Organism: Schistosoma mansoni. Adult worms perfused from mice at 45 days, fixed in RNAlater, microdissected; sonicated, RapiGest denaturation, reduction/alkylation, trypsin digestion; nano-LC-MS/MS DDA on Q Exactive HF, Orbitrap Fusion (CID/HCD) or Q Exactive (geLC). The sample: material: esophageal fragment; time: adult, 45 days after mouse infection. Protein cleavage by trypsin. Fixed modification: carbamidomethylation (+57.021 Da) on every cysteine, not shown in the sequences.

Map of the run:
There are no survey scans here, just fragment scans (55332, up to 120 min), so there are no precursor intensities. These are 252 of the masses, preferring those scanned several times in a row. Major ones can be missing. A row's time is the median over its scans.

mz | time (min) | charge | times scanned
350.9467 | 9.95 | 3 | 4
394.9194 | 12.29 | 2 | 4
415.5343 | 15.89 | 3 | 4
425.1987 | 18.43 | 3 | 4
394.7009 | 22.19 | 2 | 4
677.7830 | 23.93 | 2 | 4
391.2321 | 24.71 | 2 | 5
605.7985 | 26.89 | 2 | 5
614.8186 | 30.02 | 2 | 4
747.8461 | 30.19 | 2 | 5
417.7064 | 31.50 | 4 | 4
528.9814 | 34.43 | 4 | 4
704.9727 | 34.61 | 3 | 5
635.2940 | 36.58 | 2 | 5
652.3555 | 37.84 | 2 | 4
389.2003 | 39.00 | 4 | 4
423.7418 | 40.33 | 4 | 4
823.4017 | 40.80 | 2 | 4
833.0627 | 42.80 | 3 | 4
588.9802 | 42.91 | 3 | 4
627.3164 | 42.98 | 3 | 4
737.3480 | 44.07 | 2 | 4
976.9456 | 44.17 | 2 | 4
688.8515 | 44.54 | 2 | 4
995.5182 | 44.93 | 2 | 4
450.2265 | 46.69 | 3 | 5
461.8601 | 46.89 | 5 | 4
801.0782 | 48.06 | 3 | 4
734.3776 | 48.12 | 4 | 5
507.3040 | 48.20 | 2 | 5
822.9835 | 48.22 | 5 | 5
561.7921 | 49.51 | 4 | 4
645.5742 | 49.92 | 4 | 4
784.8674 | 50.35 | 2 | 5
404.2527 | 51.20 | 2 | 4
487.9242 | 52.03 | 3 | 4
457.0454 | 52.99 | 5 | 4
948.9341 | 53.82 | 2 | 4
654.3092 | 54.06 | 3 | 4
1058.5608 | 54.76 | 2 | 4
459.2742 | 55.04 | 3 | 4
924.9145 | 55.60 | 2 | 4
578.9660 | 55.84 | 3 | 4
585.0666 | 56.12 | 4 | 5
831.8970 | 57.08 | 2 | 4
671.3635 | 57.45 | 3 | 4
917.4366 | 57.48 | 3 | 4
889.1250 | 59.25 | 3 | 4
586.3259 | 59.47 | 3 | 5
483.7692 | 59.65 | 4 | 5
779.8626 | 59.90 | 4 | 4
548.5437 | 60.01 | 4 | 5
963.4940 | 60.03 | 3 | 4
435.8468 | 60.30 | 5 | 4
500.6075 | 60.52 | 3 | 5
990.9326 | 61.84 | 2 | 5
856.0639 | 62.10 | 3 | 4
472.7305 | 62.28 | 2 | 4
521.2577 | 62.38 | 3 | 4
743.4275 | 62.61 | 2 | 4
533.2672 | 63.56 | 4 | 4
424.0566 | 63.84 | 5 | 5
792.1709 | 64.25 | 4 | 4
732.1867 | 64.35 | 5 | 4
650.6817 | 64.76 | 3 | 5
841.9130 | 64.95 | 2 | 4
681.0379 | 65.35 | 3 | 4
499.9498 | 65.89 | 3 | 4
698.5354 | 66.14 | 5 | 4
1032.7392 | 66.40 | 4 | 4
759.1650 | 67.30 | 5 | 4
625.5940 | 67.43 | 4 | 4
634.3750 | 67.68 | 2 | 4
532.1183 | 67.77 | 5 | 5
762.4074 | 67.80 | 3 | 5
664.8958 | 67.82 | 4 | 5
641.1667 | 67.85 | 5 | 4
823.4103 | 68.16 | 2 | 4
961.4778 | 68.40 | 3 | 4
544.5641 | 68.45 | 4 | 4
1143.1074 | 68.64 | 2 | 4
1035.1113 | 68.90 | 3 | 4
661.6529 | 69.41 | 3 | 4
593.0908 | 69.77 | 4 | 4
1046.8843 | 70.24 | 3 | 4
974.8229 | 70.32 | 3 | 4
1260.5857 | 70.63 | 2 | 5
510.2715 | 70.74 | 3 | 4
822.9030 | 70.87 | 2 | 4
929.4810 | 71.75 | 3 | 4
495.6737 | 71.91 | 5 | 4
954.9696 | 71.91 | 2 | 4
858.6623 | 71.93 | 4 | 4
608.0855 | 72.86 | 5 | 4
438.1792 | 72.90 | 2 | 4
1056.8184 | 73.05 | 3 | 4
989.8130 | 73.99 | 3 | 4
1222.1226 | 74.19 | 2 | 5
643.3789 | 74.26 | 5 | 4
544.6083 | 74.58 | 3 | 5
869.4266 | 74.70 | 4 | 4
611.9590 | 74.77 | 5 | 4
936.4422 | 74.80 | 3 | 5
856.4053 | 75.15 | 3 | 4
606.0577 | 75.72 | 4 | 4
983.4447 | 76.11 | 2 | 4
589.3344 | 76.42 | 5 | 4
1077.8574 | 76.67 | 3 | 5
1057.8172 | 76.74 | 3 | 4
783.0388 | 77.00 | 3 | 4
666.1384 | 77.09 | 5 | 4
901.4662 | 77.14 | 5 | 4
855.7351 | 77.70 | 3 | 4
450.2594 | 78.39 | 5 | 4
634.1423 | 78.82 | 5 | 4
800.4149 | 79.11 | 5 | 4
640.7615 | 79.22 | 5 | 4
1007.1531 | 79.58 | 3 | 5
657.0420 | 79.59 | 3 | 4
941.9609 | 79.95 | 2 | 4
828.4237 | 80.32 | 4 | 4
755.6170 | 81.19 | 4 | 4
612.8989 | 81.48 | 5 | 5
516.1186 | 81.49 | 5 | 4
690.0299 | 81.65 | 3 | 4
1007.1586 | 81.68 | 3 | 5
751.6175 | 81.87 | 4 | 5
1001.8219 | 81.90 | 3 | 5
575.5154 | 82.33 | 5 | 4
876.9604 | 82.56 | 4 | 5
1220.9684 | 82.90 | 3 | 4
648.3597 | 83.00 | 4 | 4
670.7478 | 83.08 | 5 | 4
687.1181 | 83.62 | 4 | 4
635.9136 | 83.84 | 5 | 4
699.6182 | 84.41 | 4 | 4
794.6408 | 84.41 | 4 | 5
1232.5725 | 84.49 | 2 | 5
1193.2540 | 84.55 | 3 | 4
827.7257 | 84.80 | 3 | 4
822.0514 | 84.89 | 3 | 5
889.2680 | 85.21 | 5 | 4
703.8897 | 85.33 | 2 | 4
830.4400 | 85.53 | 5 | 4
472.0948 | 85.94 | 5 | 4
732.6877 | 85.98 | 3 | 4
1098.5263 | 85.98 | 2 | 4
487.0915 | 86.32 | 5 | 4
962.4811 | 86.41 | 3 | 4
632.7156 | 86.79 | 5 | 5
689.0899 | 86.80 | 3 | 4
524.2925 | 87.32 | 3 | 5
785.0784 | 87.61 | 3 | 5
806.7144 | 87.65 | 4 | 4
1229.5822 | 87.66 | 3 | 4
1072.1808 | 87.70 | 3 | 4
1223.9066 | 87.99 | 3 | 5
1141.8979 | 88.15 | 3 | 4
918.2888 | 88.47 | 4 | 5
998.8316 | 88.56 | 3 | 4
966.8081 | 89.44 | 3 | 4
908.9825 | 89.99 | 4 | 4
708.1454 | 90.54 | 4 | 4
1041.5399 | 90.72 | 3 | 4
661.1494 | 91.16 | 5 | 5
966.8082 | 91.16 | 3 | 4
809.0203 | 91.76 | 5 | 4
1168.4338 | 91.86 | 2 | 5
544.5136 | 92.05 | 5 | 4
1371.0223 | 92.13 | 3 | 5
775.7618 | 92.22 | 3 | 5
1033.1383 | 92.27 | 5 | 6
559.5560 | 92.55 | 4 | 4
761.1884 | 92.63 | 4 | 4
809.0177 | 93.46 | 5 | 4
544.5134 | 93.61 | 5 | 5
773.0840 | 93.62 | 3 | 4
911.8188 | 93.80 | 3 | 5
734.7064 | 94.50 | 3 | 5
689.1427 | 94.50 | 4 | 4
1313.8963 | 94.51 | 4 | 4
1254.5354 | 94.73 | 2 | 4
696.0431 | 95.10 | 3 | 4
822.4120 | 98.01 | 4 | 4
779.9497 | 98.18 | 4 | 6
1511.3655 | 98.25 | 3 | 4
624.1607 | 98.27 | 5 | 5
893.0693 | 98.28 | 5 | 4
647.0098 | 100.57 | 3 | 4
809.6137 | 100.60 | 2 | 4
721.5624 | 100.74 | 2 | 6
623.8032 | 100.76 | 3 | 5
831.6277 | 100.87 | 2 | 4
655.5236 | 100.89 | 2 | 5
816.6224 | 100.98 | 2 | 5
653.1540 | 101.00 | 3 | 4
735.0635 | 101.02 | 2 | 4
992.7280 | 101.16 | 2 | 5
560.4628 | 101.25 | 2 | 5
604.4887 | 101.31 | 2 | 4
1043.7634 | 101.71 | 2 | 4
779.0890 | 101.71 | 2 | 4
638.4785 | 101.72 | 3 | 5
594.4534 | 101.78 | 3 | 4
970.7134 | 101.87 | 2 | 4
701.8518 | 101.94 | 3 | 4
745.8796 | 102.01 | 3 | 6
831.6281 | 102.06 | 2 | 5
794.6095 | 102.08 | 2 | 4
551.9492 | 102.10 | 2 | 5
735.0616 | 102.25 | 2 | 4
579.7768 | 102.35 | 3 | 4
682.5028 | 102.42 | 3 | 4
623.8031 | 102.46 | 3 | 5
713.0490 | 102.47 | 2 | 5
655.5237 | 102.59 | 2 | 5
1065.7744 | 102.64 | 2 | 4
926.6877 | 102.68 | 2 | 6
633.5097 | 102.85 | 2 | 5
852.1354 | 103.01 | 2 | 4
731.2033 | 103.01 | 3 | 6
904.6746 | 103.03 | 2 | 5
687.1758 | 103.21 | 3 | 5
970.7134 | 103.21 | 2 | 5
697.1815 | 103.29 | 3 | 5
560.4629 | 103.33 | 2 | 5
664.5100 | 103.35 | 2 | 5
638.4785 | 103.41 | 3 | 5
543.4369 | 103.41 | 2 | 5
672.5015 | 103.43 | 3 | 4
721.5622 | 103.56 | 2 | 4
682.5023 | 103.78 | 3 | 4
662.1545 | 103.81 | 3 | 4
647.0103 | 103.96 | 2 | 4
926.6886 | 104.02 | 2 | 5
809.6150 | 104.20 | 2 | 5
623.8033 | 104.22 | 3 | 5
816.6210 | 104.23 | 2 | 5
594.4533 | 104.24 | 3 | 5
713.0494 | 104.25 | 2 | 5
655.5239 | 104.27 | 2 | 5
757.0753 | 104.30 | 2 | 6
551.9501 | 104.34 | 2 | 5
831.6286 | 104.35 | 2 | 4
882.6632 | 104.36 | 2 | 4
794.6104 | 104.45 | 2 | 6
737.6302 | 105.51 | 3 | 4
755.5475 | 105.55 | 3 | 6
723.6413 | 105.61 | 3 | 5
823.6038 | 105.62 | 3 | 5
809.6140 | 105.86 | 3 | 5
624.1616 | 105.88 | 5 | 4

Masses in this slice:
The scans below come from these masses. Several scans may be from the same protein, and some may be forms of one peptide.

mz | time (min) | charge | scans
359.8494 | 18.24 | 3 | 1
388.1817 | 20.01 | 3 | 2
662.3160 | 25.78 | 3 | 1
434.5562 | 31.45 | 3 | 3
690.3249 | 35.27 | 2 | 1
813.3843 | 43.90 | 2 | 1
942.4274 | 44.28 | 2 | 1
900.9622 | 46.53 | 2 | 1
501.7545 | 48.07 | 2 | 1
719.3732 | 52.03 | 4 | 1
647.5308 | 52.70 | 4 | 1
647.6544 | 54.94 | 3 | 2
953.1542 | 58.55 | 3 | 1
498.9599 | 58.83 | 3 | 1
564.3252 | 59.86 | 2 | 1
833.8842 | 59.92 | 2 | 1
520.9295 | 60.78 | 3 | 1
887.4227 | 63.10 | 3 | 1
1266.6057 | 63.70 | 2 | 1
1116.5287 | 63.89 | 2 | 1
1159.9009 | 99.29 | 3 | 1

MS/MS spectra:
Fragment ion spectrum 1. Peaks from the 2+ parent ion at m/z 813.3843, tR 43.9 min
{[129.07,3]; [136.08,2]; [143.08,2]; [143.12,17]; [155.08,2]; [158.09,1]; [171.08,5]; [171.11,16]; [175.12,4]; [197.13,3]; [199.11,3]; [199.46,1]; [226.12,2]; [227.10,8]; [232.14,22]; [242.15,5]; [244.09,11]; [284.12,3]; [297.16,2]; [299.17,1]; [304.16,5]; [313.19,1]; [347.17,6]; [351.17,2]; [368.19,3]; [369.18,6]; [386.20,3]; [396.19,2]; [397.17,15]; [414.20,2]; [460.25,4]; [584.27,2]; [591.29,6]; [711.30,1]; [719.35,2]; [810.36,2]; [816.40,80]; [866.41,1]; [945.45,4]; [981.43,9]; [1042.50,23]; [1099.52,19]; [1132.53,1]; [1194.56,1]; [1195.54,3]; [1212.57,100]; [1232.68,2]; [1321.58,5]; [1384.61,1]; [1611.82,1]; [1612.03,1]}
Matched peaks: y1+ = 175.12, y2+ = 232.14, y3+ = 347.17, y4+ = 460.25, y5+ = 591.29, y6+ = 719.35, y7+ = 816.40, y8+ = 945.45, y9+ = 1042.50, y10+ = 1099.52, y11+ = 1212.57, y13+ = 1384.61, b2+ = 171.11, b3+ = 242.15, b4+ = 299.17, b5+ = 414.20, b7+ = 584.27, b9+ = 810.36, y1-NH3+ = 158.09, y11-H2O+ = 1194.56, y11-NH3+ = 1195.54, b5-H2O+ = 396.19, a2+ = 143.12, a5+ = 386.20, internal AG = 129.07, internal P[Oxidation]G-CO = 143.08, internal GP = 155.08, internal P[Oxidation]G = 171.08, internal PE-CO = 199.11, internal PQ = 226.12, internal PE = 227.10, internal AGD = 244.09, internal GPE = 284.12, internal P[Oxidation]GPE = 397.17
Peptide call: GLAGDP[Oxidation]GPEPQMLDGR (99%)
Source protein: Putative collagen alpha chain (A0A5K4EV73)

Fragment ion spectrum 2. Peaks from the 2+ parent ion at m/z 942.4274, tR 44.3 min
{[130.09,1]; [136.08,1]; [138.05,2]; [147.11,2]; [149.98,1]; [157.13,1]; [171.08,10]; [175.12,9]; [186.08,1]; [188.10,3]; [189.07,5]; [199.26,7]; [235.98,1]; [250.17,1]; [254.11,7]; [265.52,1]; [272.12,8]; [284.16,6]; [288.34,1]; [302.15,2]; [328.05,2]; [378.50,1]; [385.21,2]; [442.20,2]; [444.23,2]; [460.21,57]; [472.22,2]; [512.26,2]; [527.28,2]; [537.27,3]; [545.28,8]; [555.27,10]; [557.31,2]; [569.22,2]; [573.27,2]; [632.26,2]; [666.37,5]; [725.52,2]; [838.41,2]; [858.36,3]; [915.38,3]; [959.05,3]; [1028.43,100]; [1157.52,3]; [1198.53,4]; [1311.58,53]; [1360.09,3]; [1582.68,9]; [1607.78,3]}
Matched peaks: y1+ = 175.12, y4+ = 460.21, y6+ = 632.26, y8+ = 858.36, y9+ = 915.38, y10+ = 1028.43, y12+ = 1198.53, y13+ = 1311.58, y16+ = 1582.68, b2+ = 189.07, b3+ = 302.15, b5+ = 472.22, b6+ = 573.27, b9-H2O+ = 838.41, a5+ = 444.23, a6+ = 545.28, internal P[Oxidation]G = 171.08, internal P[Oxidation]GT-H2O = 254.11, internal P[Oxidation]GT = 272.12, internal GLP[Oxidation] = 284.16, internal LP[Oxidation]GT = 385.21, internal P[Oxidation]GPEGD = 569.22
Peptide call: MGLP[Oxidation]GTP[Oxidation]GIP[Oxidation]GPEGDP[Oxidation]GDR (75%); alternatively anything else (25%)
Source protein: Putative collagen alpha chain (A0A5K4EV73), if the peptide is right

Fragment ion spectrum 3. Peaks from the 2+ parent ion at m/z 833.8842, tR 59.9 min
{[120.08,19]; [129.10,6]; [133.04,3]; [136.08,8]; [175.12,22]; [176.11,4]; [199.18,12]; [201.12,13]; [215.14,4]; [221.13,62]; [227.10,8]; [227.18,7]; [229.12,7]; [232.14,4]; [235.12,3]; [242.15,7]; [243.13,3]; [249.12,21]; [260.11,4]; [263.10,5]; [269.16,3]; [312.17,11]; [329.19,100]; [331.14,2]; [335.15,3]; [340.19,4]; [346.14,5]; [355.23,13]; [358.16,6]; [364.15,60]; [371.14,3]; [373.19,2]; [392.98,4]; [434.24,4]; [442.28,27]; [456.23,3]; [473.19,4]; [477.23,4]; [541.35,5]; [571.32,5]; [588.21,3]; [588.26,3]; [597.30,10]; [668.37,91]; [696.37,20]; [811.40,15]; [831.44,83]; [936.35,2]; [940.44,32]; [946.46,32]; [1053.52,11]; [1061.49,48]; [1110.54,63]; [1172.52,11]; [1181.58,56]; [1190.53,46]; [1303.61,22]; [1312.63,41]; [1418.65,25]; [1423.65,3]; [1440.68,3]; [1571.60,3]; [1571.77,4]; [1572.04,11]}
Matched peaks: y1+ = 175.12, y2+ = 232.14, y3+ = 329.19, y4+ = 442.28, y5+ = 571.32, y6+ = 668.37, y7+ = 831.44, y8+ = 946.46, y9+ = 1061.49, y10+ = 1190.53, y11+ = 1303.61, y12+ = 1418.65, b2+ = 249.12, b3+ = 364.15, b4+ = 477.23, y3-NH3+ = 312.17, y10-H2O+ = 1172.52, b3-H2O+ = 346.14, b5-H2O+ = 588.26, a2+ = 221.13, internal DL-CO = 201.12, internal LE-CO = 215.14, internal PE = 227.10, internal DL = 229.12, internal LE = 243.13, internal FD = 263.10, internal PEI = 340.19, internal DLE = 358.16, internal DLED = 473.19, F immonium = 120.08, Y immonium = 136.08
Peptide call: TFDLEDDYPEIPGR (99%)
Source protein: Hypotheticial protein (G4VN09)
Apparently also in the isolation window: LLQMAGIEDVYTSAR, charge 2, m/z 833.93; its peaks: b2+ = 227.18, b3+ = 355.23, y4+ = 434.24, y5+ = 597.30, y6+ = 696.37, y7+ = 811.40, y8+ = 940.44, y9+ = 1053.52, y10+ = 1110.54, y11+ = 1181.58, y12+ = 1312.63, y13+ = 1440.68

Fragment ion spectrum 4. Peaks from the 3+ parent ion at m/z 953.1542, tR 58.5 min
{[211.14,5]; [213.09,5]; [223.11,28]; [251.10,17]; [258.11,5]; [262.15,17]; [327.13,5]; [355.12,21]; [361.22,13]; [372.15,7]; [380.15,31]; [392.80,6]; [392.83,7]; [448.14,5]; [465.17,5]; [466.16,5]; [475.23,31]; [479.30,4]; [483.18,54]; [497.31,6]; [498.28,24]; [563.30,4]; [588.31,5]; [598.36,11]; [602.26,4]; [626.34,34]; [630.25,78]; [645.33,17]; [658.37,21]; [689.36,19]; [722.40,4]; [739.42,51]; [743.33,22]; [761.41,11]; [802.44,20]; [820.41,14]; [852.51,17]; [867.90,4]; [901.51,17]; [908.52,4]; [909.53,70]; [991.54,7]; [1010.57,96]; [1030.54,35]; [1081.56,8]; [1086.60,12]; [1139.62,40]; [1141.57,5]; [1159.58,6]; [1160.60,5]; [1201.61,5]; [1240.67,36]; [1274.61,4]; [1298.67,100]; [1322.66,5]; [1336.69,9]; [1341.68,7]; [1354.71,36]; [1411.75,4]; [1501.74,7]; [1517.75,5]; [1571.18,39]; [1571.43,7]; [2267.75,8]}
Matched peaks: y2+ = 262.15, y3+ = 361.22, y4+ = 498.28, y5+ = 626.34, y6+ = 739.42, y7+ = 852.51, y8+ = 909.53, y9+ = 1010.57, y10+ = 1139.62, y11+ = 1240.67, y12+ = 1354.71, b3+ = 355.12, b4+ = 483.18, b5+ = 630.25, b6+ = 743.33, b9+ = 1081.56, y6-NH3+ = 722.40, y12-H2O+ = 1336.69, b4-H2O+ = 465.17, b4-NH3+ = 466.16, a3+ = 327.13, a5+ = 602.26, internal PI = 211.14, internal EQ = 258.11, internal NEQ = 372.15
Peptide call: [Gln->pyro-Glu]-QNEQFIKPIGTTYNTETGILQHVSR (99%)
Source protein: Putative collagen alpha chain (A0A5K4EV73)
Apparently also in the isolation window: VSGKPTPQLTWYLNDEPIEQDSITK, charge 3, m/z 953.82; its peaks: y5+ = 563.30, y7+ = 820.41, b9+ = 908.52, y9+ = 1030.54, y10+ = 1159.58, y11+ = 1274.61, y13+ = 1501.74

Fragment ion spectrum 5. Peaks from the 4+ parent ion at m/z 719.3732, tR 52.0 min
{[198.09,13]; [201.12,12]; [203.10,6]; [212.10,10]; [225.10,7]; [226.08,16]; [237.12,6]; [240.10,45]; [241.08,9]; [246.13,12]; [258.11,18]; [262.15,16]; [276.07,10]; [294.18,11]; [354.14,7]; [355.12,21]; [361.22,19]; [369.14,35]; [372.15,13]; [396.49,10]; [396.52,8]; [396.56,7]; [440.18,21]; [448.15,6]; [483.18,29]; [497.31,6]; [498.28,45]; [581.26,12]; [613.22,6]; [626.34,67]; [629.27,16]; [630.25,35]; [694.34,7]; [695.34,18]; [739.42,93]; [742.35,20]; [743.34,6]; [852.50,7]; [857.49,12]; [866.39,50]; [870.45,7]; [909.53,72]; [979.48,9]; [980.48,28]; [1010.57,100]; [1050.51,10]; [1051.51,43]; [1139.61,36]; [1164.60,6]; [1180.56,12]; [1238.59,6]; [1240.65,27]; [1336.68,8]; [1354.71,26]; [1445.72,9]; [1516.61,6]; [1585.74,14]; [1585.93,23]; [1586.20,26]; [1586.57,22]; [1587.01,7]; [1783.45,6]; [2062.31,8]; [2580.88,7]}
Relative to scan 4, this peptide measures about 17.02 Da heavier. The peaks in common include scan 4's y4+, y5+, y6+, y7+, y8+, y9+, y10+ and y12+. Shifted by that mass: that scan's b3+ to 372.15.
Matched peaks: y2+ = 262.15, y3+ = 361.22, y4+ = 498.28, y5+ = 626.34, y6+ = 739.42, y7+ = 852.50, y8+ = 909.53, y9+ = 1010.57, y10+ = 1139.61, y12+ = 1354.71, b3+ = 372.15, b2-H2O+ = 225.10, b2-NH3+ = 226.08, b3-H2O+ = 354.14, b3-NH3+ = 355.12, b4-NH3+ = 483.18, b5-H2O+ = 629.27, b5-NH3+ = 630.25, b6-H2O+ = 742.35, b6-NH3+ = 743.34, b7-H2O+ = 870.45, internal TT = 203.10
Peptide call: QNEQFIKPIGTTYNTETGILQHVSR (99%)
Source protein: Putative collagen alpha chain (A0A5K4EV73)
Apparently also in the isolation window: EQEALGDLGDDFK, charge 2, m/z 718.83; its peaks: b2+ = 258.11, y2+ = 294.18, y5+ = 581.26, y6+ = 694.34, y8+ = 866.39, y10+ = 1050.51

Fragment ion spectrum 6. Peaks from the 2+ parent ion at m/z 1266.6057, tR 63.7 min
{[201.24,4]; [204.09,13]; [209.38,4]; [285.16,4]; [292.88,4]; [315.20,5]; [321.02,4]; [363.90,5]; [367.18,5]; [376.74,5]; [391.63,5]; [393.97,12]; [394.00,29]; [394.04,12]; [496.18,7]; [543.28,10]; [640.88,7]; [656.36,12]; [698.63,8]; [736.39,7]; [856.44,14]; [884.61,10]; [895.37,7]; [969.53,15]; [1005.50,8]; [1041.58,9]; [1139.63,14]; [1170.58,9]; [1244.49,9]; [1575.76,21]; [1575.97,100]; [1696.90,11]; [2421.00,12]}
Matched peaks: b5+ = 543.28, b6+ = 656.36, b8+ = 856.44, b9+ = 969.53, b11+ = 1139.63
Peptide call: N[Deamidated]GKIEIEAIAVQEESGSQGNESLE (55%); alternatively anything else (45%)
Source protein: Putative translation initiation inhibitor (G4VND5), if the peptide is right

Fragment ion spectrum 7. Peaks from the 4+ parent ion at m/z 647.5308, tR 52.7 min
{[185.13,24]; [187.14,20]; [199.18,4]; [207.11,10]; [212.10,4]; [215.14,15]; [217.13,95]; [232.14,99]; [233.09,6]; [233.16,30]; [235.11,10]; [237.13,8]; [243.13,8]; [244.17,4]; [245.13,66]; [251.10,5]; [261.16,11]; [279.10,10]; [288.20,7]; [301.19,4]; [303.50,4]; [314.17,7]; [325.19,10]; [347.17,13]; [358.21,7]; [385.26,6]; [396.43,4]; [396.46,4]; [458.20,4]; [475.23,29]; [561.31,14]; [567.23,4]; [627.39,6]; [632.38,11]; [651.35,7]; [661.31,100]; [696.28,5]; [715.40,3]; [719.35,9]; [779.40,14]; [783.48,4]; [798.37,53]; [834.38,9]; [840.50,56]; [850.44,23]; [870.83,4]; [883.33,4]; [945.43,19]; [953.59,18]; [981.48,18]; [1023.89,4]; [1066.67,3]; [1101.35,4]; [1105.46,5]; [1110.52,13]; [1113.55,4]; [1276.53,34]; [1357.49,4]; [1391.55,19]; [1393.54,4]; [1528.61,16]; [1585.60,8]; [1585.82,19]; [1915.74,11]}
Matched peaks: y2+ = 232.14, y3+ = 347.17, y4+ = 475.23, y5+ = 661.31, y6+ = 798.37, y8+ = 1105.46, y10+ = 1276.53, y11+ = 1391.55, y11++ = 696.28, y12+ = 1528.61, b2+ = 185.13, y4-NH3+ = 458.20, internal LPF = 358.21, internal HWQD = 567.23
Peptide call: ALPFIECNNHDGNCFHWQDGR (99%)
Source protein: Putative collagen alpha chain (A0A5K4EV73)

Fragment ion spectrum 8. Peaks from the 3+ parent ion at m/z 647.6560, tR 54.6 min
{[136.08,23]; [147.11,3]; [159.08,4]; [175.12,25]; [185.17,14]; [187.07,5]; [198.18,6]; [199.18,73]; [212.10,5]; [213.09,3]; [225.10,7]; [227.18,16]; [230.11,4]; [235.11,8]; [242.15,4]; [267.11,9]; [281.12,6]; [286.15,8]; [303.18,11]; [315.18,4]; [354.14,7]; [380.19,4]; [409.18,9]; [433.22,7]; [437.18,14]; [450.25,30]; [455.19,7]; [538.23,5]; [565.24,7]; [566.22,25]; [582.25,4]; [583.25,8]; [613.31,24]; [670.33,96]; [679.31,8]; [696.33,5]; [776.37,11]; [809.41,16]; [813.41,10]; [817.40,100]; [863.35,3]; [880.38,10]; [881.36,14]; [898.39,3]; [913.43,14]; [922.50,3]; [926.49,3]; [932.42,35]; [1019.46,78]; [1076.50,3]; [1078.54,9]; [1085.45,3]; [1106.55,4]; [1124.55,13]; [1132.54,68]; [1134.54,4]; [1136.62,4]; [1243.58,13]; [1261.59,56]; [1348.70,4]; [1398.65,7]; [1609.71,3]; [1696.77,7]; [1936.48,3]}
Matched peaks: y1+ = 175.12, y2+ = 303.18, y3+ = 450.25, y4+ = 613.31, y5+ = 670.33, y6+ = 817.40, y7+ = 932.42, y8+ = 1019.46, y9+ = 1132.54, y10+ = 1261.59, y11+ = 1398.65, b2+ = 227.18, b7+ = 809.41, b8+ = 922.50, b10+ = 1124.55, y2-NH3+ = 286.15, y3-NH3+ = 433.22, y10-H2O+ = 1243.58, y14-H2O+ = 1696.77, b10-H2O+ = 1106.55, a2+ = 199.18, internal QT-H2O = 212.10, internal SH = 225.10, internal QT = 230.11, internal LQ = 242.15, internal HE = 267.11, internal SHE = 354.14, internal HEL = 380.19, internal TSHE = 455.19, Y immonium = 136.08
Peptide call: LLQTSHELSDFGYFQR (99%)
Source protein: Putative snare protein ykt6 (G4VBI3)

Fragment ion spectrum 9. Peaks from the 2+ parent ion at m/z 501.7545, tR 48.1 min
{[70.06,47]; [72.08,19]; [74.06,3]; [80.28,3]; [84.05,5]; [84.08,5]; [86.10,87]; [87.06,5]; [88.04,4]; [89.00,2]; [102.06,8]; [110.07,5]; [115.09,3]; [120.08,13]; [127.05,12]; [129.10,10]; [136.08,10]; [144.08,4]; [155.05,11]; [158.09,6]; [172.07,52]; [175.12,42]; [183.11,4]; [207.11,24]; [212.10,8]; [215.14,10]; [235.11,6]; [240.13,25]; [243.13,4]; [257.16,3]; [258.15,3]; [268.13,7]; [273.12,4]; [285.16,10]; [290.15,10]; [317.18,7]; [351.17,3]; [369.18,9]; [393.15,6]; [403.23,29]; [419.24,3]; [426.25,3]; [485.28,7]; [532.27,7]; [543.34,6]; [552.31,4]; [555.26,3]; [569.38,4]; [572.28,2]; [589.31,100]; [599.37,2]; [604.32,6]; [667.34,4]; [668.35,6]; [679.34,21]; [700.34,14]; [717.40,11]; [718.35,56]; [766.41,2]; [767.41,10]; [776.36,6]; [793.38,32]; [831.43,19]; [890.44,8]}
Matched peaks: y1+ = 175.12, y2+ = 290.15, y3+ = 403.23, y4+ = 589.31, y5+ = 718.35, y6+ = 831.43, b2+ = 172.07, b3+ = 285.16, y1-NH3+ = 158.09, y2-NH3+ = 273.12, y4-NH3+ = 572.28, y5-H2O+ = 700.34, y5-NH3++ = 351.17, b2-NH3+ = 155.05, b3-NH3+ = 268.13, a2+ = 144.08, a3+ = 257.16, internal LE-CO = 215.14, internal LE = 243.13, E-H2O immonium = 84.05, L/I immonium = 86.10, N immonium = 87.06, D immonium = 88.04, E immonium = 102.06
Peptide call: GNLEWLDR (99%)
Source protein: Vacuolar protein-sorting-associated protein 25 (G4LXB4)

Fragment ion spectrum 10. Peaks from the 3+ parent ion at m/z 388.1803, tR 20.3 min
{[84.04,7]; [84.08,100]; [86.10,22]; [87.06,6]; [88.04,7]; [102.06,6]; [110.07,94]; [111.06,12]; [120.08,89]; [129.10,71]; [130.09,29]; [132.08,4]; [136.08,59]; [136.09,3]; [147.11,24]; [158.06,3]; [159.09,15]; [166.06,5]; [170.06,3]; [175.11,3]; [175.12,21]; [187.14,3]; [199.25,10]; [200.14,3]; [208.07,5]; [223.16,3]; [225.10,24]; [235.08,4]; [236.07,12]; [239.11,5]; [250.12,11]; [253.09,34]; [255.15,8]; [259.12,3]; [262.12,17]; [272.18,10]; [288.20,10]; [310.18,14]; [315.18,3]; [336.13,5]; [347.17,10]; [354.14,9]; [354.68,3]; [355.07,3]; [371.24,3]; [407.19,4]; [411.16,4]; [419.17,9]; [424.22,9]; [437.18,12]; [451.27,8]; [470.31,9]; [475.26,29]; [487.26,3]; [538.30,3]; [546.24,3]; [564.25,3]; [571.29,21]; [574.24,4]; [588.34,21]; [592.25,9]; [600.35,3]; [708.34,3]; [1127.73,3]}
Matched peaks: y1+ = 147.11, y2+ = 310.18, y3+ = 424.22, y4+ = 571.29, y5+ = 708.34, y5++ = 354.68, b2+ = 253.09, b3+ = 354.14, b5+ = 592.25, y1-H2O+ = 129.10, y1-NH3+ = 130.09, y3-NH3+ = 407.19, b2-H2O+ = 235.08, b3-H2O+ = 336.13, b4-H2O+ = 437.18, b5-H2O+ = 574.24, a1+ = 88.04, a2+ = 225.10, a5+ = 564.25, internal HT = 239.11, internal FN = 262.12, K-NH3 immonium = 84.08, N immonium = 87.06, H immonium = 110.07, F immonium = 120.08, Y immonium = 136.08
Peptide call: DHTTHFNYK (99%)
Source protein: Hypotheticial protein (G4VN09)

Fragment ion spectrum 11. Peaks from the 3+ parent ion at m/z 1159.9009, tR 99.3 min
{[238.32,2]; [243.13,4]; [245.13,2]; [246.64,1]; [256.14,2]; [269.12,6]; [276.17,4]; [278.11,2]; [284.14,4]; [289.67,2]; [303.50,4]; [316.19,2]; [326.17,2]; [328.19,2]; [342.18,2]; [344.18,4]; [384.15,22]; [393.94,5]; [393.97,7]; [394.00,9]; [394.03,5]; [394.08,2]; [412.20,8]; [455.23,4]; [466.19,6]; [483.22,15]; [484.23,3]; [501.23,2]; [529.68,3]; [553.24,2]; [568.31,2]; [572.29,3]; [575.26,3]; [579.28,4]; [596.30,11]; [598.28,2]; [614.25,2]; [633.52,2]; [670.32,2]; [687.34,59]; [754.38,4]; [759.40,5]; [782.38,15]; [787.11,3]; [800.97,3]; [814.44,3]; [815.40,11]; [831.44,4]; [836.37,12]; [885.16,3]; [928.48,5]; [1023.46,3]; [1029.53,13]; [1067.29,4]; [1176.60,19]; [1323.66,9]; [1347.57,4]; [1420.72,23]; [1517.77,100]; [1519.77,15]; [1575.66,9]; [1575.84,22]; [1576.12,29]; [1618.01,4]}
Matched peaks: y2+ = 276.17, y6+ = 687.34, y7+ = 815.40, y8+ = 928.48, y9+ = 1029.53, y10+ = 1176.60, y11+ = 1323.66, y12+ = 1420.72, y13+ = 1517.77, y13++ = 759.40, b2+ = 243.13, b3+ = 344.18, y6-NH3+ = 670.32, b3-H2O+ = 326.17, a3+ = 316.19, internal FP = 245.13, internal WP-CO = 256.14, internal PGN = 269.12, internal YN = 278.11, internal WP = 284.14, internal DVI = 328.19, internal FPP = 342.18, internal PGND = 384.15, internal PWQ = 412.20, internal PGNDV = 483.22, internal QYNF = 553.24, internal PWQY = 575.26, internal PGNDVI = 596.30, internal WPWQ = 598.28, internal PWQYNF = 836.37
Peptide call: [Acetyl]-SLTPGNDVIWPWQYNFPPFFTLQPNAETR (90%)
Source protein: Vacuolar protein-sorting-associated protein 25 (G4LXB4)

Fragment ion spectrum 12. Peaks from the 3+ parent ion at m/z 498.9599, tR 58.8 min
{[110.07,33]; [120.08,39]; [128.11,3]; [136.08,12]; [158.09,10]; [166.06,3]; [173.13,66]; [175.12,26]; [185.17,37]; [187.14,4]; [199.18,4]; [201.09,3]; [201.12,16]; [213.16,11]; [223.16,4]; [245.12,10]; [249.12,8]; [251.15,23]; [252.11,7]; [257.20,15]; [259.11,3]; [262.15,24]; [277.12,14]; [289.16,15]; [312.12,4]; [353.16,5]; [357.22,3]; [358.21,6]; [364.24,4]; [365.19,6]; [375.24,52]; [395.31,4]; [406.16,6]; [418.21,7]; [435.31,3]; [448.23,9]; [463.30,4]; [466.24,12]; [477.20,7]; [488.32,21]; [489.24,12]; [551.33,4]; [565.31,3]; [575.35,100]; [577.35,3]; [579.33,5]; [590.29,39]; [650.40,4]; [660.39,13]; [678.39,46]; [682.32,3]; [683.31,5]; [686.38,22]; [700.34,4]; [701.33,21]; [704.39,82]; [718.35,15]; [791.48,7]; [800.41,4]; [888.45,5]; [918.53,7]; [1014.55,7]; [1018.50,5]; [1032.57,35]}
Matched peaks: y1+ = 175.12, y2+ = 262.15, y3+ = 375.24, y4+ = 488.32, y5+ = 575.35, y6+ = 704.39, y8+ = 918.53, y9+ = 1032.57, b2+ = 213.16, b4+ = 463.30, b5+ = 577.35, b6+ = 678.39, b7+ = 791.48, y1-NH3+ = 158.09, y2-NH3+ = 245.12, y3-H2O+ = 357.22, y3-NH3+ = 358.21, y6-H2O+ = 686.38, y9-H2O+ = 1014.55, b6-H2O+ = 660.39, a2+ = 185.17, a4+ = 435.31, a6+ = 650.40, internal LH-CO = 223.16, internal LH = 251.15, internal HN = 252.11, internal HNT = 353.16, internal ILH = 364.24, internal LHN = 365.19, internal LHNT = 466.24, H immonium = 110.07
Peptide call: VILHNTLESLLSR (99%)
Source protein: Putative snare protein ykt6 (G4VBI3)
Apparently also in the isolation window: SLFEEAVQTAENR, charge 3, m/z 498.58; its peaks: b2+ = 201.12, y2+ = 289.16, y3+ = 418.21, y4+ = 489.24, y5+ = 590.29, y6+ = 718.35, y8+ = 888.45

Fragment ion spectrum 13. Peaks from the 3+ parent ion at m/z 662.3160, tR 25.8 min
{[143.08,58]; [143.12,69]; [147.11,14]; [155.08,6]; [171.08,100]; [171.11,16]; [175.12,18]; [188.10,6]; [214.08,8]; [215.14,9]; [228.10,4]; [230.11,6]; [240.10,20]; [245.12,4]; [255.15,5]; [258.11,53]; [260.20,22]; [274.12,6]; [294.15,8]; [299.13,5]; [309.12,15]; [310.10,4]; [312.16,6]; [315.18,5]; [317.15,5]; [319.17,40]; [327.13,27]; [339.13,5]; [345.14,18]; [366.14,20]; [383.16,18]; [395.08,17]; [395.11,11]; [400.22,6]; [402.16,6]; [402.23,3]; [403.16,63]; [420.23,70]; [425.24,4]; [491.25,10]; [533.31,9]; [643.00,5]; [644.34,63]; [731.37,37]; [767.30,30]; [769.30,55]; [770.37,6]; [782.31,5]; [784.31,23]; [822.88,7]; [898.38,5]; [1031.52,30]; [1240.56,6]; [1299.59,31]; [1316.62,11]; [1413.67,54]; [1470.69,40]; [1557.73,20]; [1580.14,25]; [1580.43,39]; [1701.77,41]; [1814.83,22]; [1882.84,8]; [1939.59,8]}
Matched peaks: y1+ = 175.12, y3+ = 319.17, y7+ = 731.37, y10+ = 1031.52, y13+ = 1316.62, y14+ = 1413.67, y15+ = 1470.69, y16+ = 1557.73, y17++ = 822.88, y18+ = 1701.77, y19+ = 1814.83, b2+ = 171.11, y2-NH3+ = 245.12, y13-NH3+ = 1299.59, y16-H2O++ = 770.37, a2+ = 143.12, internal P[Oxidation]GS-H2O = 240.10, internal P[Oxidation]GS = 258.11, internal P[Oxidation]GSS = 345.14, internal PP[Oxidation]GD = 383.16, internal P[Oxidation]GSSG = 402.16
Peptide call: GLP[Oxidation]GSSGPP[Oxidation]GDSGRP[Oxidation]GLEGSR (70%); alternatively anything else (30%)
Source protein: Putative collagen alpha chain (A0A5K4EV73), if the peptide is right

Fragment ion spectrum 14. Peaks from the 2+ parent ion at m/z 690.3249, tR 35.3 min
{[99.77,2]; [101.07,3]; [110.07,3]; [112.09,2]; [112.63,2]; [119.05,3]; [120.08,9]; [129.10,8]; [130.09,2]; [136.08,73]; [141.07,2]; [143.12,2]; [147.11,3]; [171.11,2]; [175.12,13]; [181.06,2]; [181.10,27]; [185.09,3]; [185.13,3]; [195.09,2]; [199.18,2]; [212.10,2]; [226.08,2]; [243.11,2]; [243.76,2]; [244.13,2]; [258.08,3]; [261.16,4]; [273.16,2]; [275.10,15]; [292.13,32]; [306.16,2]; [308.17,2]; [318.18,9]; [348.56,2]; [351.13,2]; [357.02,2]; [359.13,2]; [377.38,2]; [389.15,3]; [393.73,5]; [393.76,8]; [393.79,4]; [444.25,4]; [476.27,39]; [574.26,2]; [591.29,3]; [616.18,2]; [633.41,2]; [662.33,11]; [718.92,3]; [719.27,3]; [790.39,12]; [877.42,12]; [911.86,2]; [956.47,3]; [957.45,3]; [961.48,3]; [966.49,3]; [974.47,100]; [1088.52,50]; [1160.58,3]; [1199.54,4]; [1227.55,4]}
Matched peaks: y1+ = 175.12, y2+ = 306.16, y4+ = 476.27, y5+ = 591.29, y6+ = 662.33, y7+ = 790.39, y8+ = 877.42, y9+ = 974.47, y10+ = 1088.52, b2+ = 292.13, y5-NH3+ = 574.26, y9-H2O+ = 956.47, y9-NH3+ = 957.45, y11-NH3+ = 1199.54, b2-NH3+ = 275.10, b3-NH3+ = 389.15, internal GL-CO = 143.12, internal GL = 171.11, internal PS = 185.09, internal NP = 212.10, internal QN = 243.11, Q immonium = 101.07, R-NH3 immonium = 112.09, Y immonium = 136.08
Peptide call: YQNPSQADGLMR (99%)
Source protein: Putative snare protein ykt6 (G4VBI3)

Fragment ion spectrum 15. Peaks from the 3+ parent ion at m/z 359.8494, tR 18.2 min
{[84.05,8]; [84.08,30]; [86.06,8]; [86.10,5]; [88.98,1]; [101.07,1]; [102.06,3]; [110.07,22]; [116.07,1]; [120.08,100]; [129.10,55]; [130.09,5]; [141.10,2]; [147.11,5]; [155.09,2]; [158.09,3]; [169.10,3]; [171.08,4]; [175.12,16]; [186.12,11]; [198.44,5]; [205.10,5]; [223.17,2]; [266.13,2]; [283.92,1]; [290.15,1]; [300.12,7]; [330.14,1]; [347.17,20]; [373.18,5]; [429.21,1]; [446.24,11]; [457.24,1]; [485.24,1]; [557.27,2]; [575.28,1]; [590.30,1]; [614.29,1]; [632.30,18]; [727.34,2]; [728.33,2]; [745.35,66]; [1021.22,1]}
Matched peaks: y1+ = 175.12, y2+ = 290.15, y3+ = 347.17, y5+ = 575.28, y7+ = 745.35, y7++ = 373.18, b2+ = 205.10, b4+ = 446.24, b6+ = 632.30, y1-NH3+ = 158.09, y3-NH3+ = 330.14, y5-H2O+ = 557.27, y7-H2O+ = 727.34, b4-NH3+ = 429.21, b6-H2O+ = 614.29, internal P[Oxidation]G = 171.08, internal GK = 186.12, internal P[Oxidation]GE = 300.12, E-H2O immonium = 84.05, K-NH3 immonium = 84.08, E immonium = 102.06, F immonium = 120.08
Peptide call: FGKP[Oxidation]GEVGDR (75%); alternatively anything else (25%)
Source protein: Putative collagen alpha chain (A0A5K4EV73), if the peptide is right

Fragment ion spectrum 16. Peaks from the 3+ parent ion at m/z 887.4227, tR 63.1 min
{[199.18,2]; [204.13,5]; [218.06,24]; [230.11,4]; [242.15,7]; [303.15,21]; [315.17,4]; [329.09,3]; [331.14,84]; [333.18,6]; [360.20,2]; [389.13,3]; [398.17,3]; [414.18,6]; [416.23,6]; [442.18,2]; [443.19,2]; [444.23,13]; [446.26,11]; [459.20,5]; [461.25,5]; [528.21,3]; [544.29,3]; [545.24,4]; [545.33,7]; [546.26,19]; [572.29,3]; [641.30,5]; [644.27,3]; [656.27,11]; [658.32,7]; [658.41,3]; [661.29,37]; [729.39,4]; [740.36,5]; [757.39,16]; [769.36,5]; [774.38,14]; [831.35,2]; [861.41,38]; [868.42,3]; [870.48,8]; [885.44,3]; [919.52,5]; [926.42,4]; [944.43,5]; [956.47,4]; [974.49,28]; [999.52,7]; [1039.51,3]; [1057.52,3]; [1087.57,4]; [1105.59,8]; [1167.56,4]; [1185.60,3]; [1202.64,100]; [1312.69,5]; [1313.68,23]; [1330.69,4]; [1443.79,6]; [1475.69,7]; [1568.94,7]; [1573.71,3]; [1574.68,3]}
Matched peaks: y3+ = 360.20, y5+ = 546.26, y6+ = 661.29, y7+ = 774.38, y8+ = 861.41, y9+ = 974.49, y10+ = 1087.57, y10++ = 544.29, y14+ = 1475.69, b2+ = 230.11, b9+ = 831.35, b10+ = 944.43, b11+ = 1057.52, b16+ = 1573.71, y6-NH3+ = 644.27, b5-H2O+ = 443.19, b10-H2O+ = 926.42, b11-H2O+ = 1039.51, b12-H2O+ = 1167.56, internal LQ = 242.15, internal SGDE = 389.13
Peptide call: TQSGSPSEGILQSGDEILSIN[Deamidated]GENAR (90%)
Source protein: PDZ domain-containing protein (A0A3Q0KF90)

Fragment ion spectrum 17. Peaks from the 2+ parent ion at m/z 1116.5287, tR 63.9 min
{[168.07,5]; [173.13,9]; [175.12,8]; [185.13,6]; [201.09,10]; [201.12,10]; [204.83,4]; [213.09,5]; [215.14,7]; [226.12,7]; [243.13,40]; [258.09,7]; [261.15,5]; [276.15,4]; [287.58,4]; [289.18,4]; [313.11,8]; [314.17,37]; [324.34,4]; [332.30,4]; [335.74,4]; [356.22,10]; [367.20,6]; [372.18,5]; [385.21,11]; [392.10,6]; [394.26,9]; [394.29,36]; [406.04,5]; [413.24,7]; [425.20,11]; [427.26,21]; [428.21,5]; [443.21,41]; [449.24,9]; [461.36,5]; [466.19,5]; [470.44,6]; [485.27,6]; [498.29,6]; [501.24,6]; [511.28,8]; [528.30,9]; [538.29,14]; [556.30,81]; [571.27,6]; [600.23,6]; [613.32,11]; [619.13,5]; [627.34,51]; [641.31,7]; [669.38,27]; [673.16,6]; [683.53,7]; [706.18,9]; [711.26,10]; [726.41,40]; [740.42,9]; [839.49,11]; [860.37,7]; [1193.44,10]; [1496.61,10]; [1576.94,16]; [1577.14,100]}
Matched peaks: y2+ = 261.15, b2+ = 243.13, b3+ = 356.22, b4+ = 485.27, b5+ = 556.30, b6+ = 669.38, b7+ = 740.42, b8+ = 839.49, b5-H2O+ = 538.29, a2+ = 215.14, a5+ = 528.30, internal IEA = 314.17, internal EIE = 372.18, internal EAIA = 385.21, internal IEAI = 427.26, internal AVQE = 428.21, internal EIEA = 443.21
Peptide call: IEIEAIAVQEESGSQGNESLE (90%)
Source protein: Putative translation initiation inhibitor (G4VND5)

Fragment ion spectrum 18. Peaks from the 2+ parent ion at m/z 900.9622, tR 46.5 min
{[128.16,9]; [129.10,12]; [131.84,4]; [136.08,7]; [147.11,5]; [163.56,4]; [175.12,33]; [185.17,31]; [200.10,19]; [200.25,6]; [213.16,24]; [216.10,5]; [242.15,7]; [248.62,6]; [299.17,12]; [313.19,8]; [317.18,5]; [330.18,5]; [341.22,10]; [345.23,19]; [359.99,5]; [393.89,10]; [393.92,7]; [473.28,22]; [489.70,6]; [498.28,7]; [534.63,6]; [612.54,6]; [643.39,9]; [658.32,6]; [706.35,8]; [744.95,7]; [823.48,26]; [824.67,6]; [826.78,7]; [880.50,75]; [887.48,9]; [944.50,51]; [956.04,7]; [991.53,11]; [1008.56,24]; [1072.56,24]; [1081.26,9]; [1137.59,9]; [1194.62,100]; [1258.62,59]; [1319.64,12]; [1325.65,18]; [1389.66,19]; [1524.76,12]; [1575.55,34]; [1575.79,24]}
Matched peaks: y1+ = 175.12, y3+ = 345.23, y4+ = 473.28, y6+ = 643.39, y8+ = 887.48, y9+ = 944.50, y10+ = 1072.56, y12+ = 1258.62, y13+ = 1389.66, b2+ = 213.16, b4+ = 341.22, y8-CH4SO+ = 823.48, y9-CH4SO+ = 880.50, y10-CH4SO+ = 1008.56, y12-CH4SO+ = 1194.62, y16-CH4SO+ = 1524.76, a2+ = 185.17, internal AGA = 200.10, internal GIQ = 299.17
Peptide call: LVAGAMGEQGPM[Oxidation]GIQGIR (99%)
Source protein: Putative collagen alpha chain (A0A5K4EV73)

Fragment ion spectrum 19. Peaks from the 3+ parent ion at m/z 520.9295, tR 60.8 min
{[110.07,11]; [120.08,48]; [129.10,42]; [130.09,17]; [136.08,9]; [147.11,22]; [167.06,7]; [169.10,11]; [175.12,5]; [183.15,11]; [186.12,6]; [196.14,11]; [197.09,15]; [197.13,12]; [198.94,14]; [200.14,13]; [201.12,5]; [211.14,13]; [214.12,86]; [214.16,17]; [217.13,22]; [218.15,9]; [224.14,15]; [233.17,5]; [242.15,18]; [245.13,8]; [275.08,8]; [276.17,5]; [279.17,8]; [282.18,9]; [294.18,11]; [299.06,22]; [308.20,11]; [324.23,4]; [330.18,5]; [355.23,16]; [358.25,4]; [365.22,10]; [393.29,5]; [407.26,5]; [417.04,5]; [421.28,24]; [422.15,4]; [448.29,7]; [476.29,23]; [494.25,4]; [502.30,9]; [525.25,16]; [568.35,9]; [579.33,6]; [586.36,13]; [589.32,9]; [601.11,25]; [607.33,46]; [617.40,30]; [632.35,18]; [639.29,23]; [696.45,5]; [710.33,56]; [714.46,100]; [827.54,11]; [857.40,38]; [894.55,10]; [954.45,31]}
Matched peaks: y1+ = 147.11, y2+ = 218.15, y3+ = 365.22, y4+ = 525.25, y5+ = 639.29, y6+ = 710.33, y7+ = 857.40, y8+ = 954.45, b2+ = 276.17, b4+ = 476.29, b5+ = 607.33, y1-H2O+ = 129.10, y1-NH3+ = 130.09, y2-H2O+ = 200.14, y2-NH3+ = 201.12, b5-H2O+ = 589.32, a4+ = 448.29, a5+ = 579.33, internal NCF = 422.15, F immonium = 120.08
Peptide call: KFSIMPFANCFAK (99%)
Source protein: Putative collagen alpha chain (A0A5K4EV73)

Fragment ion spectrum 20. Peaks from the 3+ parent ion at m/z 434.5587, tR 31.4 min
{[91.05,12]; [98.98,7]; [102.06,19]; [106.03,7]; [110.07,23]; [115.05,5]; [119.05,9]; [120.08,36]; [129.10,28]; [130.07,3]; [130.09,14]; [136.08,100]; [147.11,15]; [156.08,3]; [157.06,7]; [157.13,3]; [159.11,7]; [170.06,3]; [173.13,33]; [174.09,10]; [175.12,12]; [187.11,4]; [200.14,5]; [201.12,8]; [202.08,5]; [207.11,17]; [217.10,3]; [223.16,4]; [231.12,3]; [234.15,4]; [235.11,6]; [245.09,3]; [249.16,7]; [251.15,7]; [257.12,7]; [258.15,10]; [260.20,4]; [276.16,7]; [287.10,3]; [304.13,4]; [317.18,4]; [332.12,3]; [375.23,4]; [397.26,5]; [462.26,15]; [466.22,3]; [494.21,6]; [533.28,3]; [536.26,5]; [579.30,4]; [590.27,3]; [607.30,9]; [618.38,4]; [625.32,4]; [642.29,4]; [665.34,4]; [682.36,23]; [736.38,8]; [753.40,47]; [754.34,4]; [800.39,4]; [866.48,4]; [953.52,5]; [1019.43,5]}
Matched peaks: y1+ = 147.11, y2+ = 260.20, y3+ = 397.26, y6+ = 682.36, y7+ = 753.40, y8+ = 866.48, y9+ = 953.52, b2+ = 202.08, y1-H2O+ = 129.10, y1-NH3+ = 130.09, y6-NH3+ = 665.34, y7-NH3+ = 736.38, b3-NH3+ = 332.12, a2+ = 174.09, H immonium = 110.07, F immonium = 120.08
Peptide call: NSFSIAGNNHLK (99%)
Source protein: PDZ domain-containing protein (A0A3Q0KF90)

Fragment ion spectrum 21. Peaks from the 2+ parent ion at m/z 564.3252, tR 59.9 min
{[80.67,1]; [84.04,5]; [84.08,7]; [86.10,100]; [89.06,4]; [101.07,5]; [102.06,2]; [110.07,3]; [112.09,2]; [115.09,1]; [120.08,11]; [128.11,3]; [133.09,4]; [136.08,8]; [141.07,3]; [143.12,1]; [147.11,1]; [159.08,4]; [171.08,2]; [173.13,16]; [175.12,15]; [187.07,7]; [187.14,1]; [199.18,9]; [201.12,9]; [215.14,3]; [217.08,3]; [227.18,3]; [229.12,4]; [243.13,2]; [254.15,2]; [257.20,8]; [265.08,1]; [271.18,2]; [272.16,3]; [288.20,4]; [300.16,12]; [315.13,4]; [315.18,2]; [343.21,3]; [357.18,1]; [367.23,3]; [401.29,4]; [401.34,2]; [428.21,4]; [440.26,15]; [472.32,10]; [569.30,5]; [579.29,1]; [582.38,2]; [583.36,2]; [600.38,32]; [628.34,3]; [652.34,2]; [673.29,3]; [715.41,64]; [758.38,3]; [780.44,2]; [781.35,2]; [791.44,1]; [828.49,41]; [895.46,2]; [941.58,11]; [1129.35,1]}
Matched peaks: y1+ = 175.12, y2+ = 288.20, y3+ = 401.29, y4+ = 472.32, y5+ = 600.38, y6+ = 715.41, y7+ = 828.49, y8+ = 941.58, b2+ = 187.07, b3+ = 300.16, y2-NH3+ = 271.18, y5-NH3+ = 583.36, a2+ = 159.08, a3+ = 272.16, internal LL-CO = 199.18, internal DL-CO = 201.12, internal LL = 227.18, internal DL = 229.12, internal DQA = 315.13, internal LDQ = 357.18, internal LDQA = 428.21, Q-NH3 immonium = 84.04, L/I immonium = 86.10, Q immonium = 101.07, R-NH3 immonium = 112.09
Peptide call: ADLLDQALLR (99%)
Source protein: Paraplegin (M41 family) (A0A3Q0KCW9)

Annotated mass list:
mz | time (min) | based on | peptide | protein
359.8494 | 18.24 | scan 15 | FGKP[Oxidation]GEVGDR (uncertain) | Putative collagen alpha chain (A0A5K4EV73), if the peptide is right
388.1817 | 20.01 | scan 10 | DHTTHFNYK | Hypotheticial protein (G4VN09)
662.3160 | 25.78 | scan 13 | GLP[Oxidation]GSSGPP[Oxidation]GDSGRP[Oxidation]GLEGSR (uncertain) | Putative collagen alpha chain (A0A5K4EV73), if the peptide is right
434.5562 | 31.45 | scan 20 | NSFSIAGNNHLK | PDZ domain-containing protein (A0A3Q0KF90)
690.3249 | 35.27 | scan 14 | YQNPSQADGLMR | Putative snare protein ykt6 (G4VBI3)
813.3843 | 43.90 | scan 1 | GLAGDP[Oxidation]GPEPQMLDGR | Putative collagen alpha chain (A0A5K4EV73)
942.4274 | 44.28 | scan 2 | MGLP[Oxidation]GTP[Oxidation]GIP[Oxidation]GPEGDP[Oxidation]GDR (uncertain) | Putative collagen alpha chain (A0A5K4EV73), if the peptide is right
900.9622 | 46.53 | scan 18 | LVAGAMGEQGPM[Oxidation]GIQGIR | Putative collagen alpha chain (A0A5K4EV73)
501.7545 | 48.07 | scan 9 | GNLEWLDR | Vacuolar protein-sorting-associated protein 25 (G4LXB4)
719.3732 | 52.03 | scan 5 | QNEQFIKPIGTTYNTETGILQHVSR | Putative collagen alpha chain (A0A5K4EV73)
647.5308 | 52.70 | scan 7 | ALPFIECNNHDGNCFHWQDGR | Putative collagen alpha chain (A0A5K4EV73)
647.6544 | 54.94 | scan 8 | LLQTSHELSDFGYFQR | Putative snare protein ykt6 (G4VBI3)
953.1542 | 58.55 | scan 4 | [Gln->pyro-Glu]-QNEQFIKPIGTTYNTETGILQHVSR | Putative collagen alpha chain (A0A5K4EV73)
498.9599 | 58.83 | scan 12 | VILHNTLESLLSR | Putative snare protein ykt6 (G4VBI3)
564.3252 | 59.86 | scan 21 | ADLLDQALLR | Paraplegin (M41 family) (A0A3Q0KCW9)
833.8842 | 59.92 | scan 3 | TFDLEDDYPEIPGR | Hypotheticial protein (G4VN09)
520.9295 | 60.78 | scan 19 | KFSIMPFANCFAK | Putative collagen alpha chain (A0A5K4EV73)
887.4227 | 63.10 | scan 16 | TQSGSPSEGILQSGDEILSIN[Deamidated]GENAR | PDZ domain-containing protein (A0A3Q0KF90)
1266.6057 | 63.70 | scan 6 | N[Deamidated]GKIEIEAIAVQEESGSQGNESLE (uncertain) | Putative translation initiation inhibitor (G4VND5), if the peptide is right
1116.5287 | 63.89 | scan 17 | IEIEAIAVQEESGSQGNESLE | Putative translation initiation inhibitor (G4VND5)
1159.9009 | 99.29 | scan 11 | [Acetyl]-SLTPGNDVIWPWQYNFPPFFTLQPNAETR | Vacuolar protein-sorting-associated protein 25 (G4LXB4)

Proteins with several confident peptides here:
- Scans 1, 4, 5, 7, 18 and 19: 5 peptides of Putative collagen alpha chain (A0A5K4EV73). These scans cover residues 1030-1047, 1152-1167, 1580-1592, 1695-1715 and 1724-1748 of its 1761 residues. Scans 2, 13 and 15 may belong here too.
- Scans 3 and 10: 2 peptides of Hypotheticial protein (G4VN09). These scans cover residues 33-46 and 54-62 of its 82 residues.
- Scans 8, 12 and 14: 3 peptides of Putative snare protein ykt6 (G4VBI3). These scans cover residues 18-33, 130-141 and 151-163 of its 198 residues.
- Scans 9 and 11: 2 peptides of Vacuolar protein-sorting-associated protein 25 (G4LXB4). These scans cover residues 2-30 and 91-98 of its 180 residues.
- Scans 16 and 20: 2 peptides of PDZ domain-containing protein (A0A3Q0KF90). These scans cover residues 72-83 and 123-148 of its 197 residues.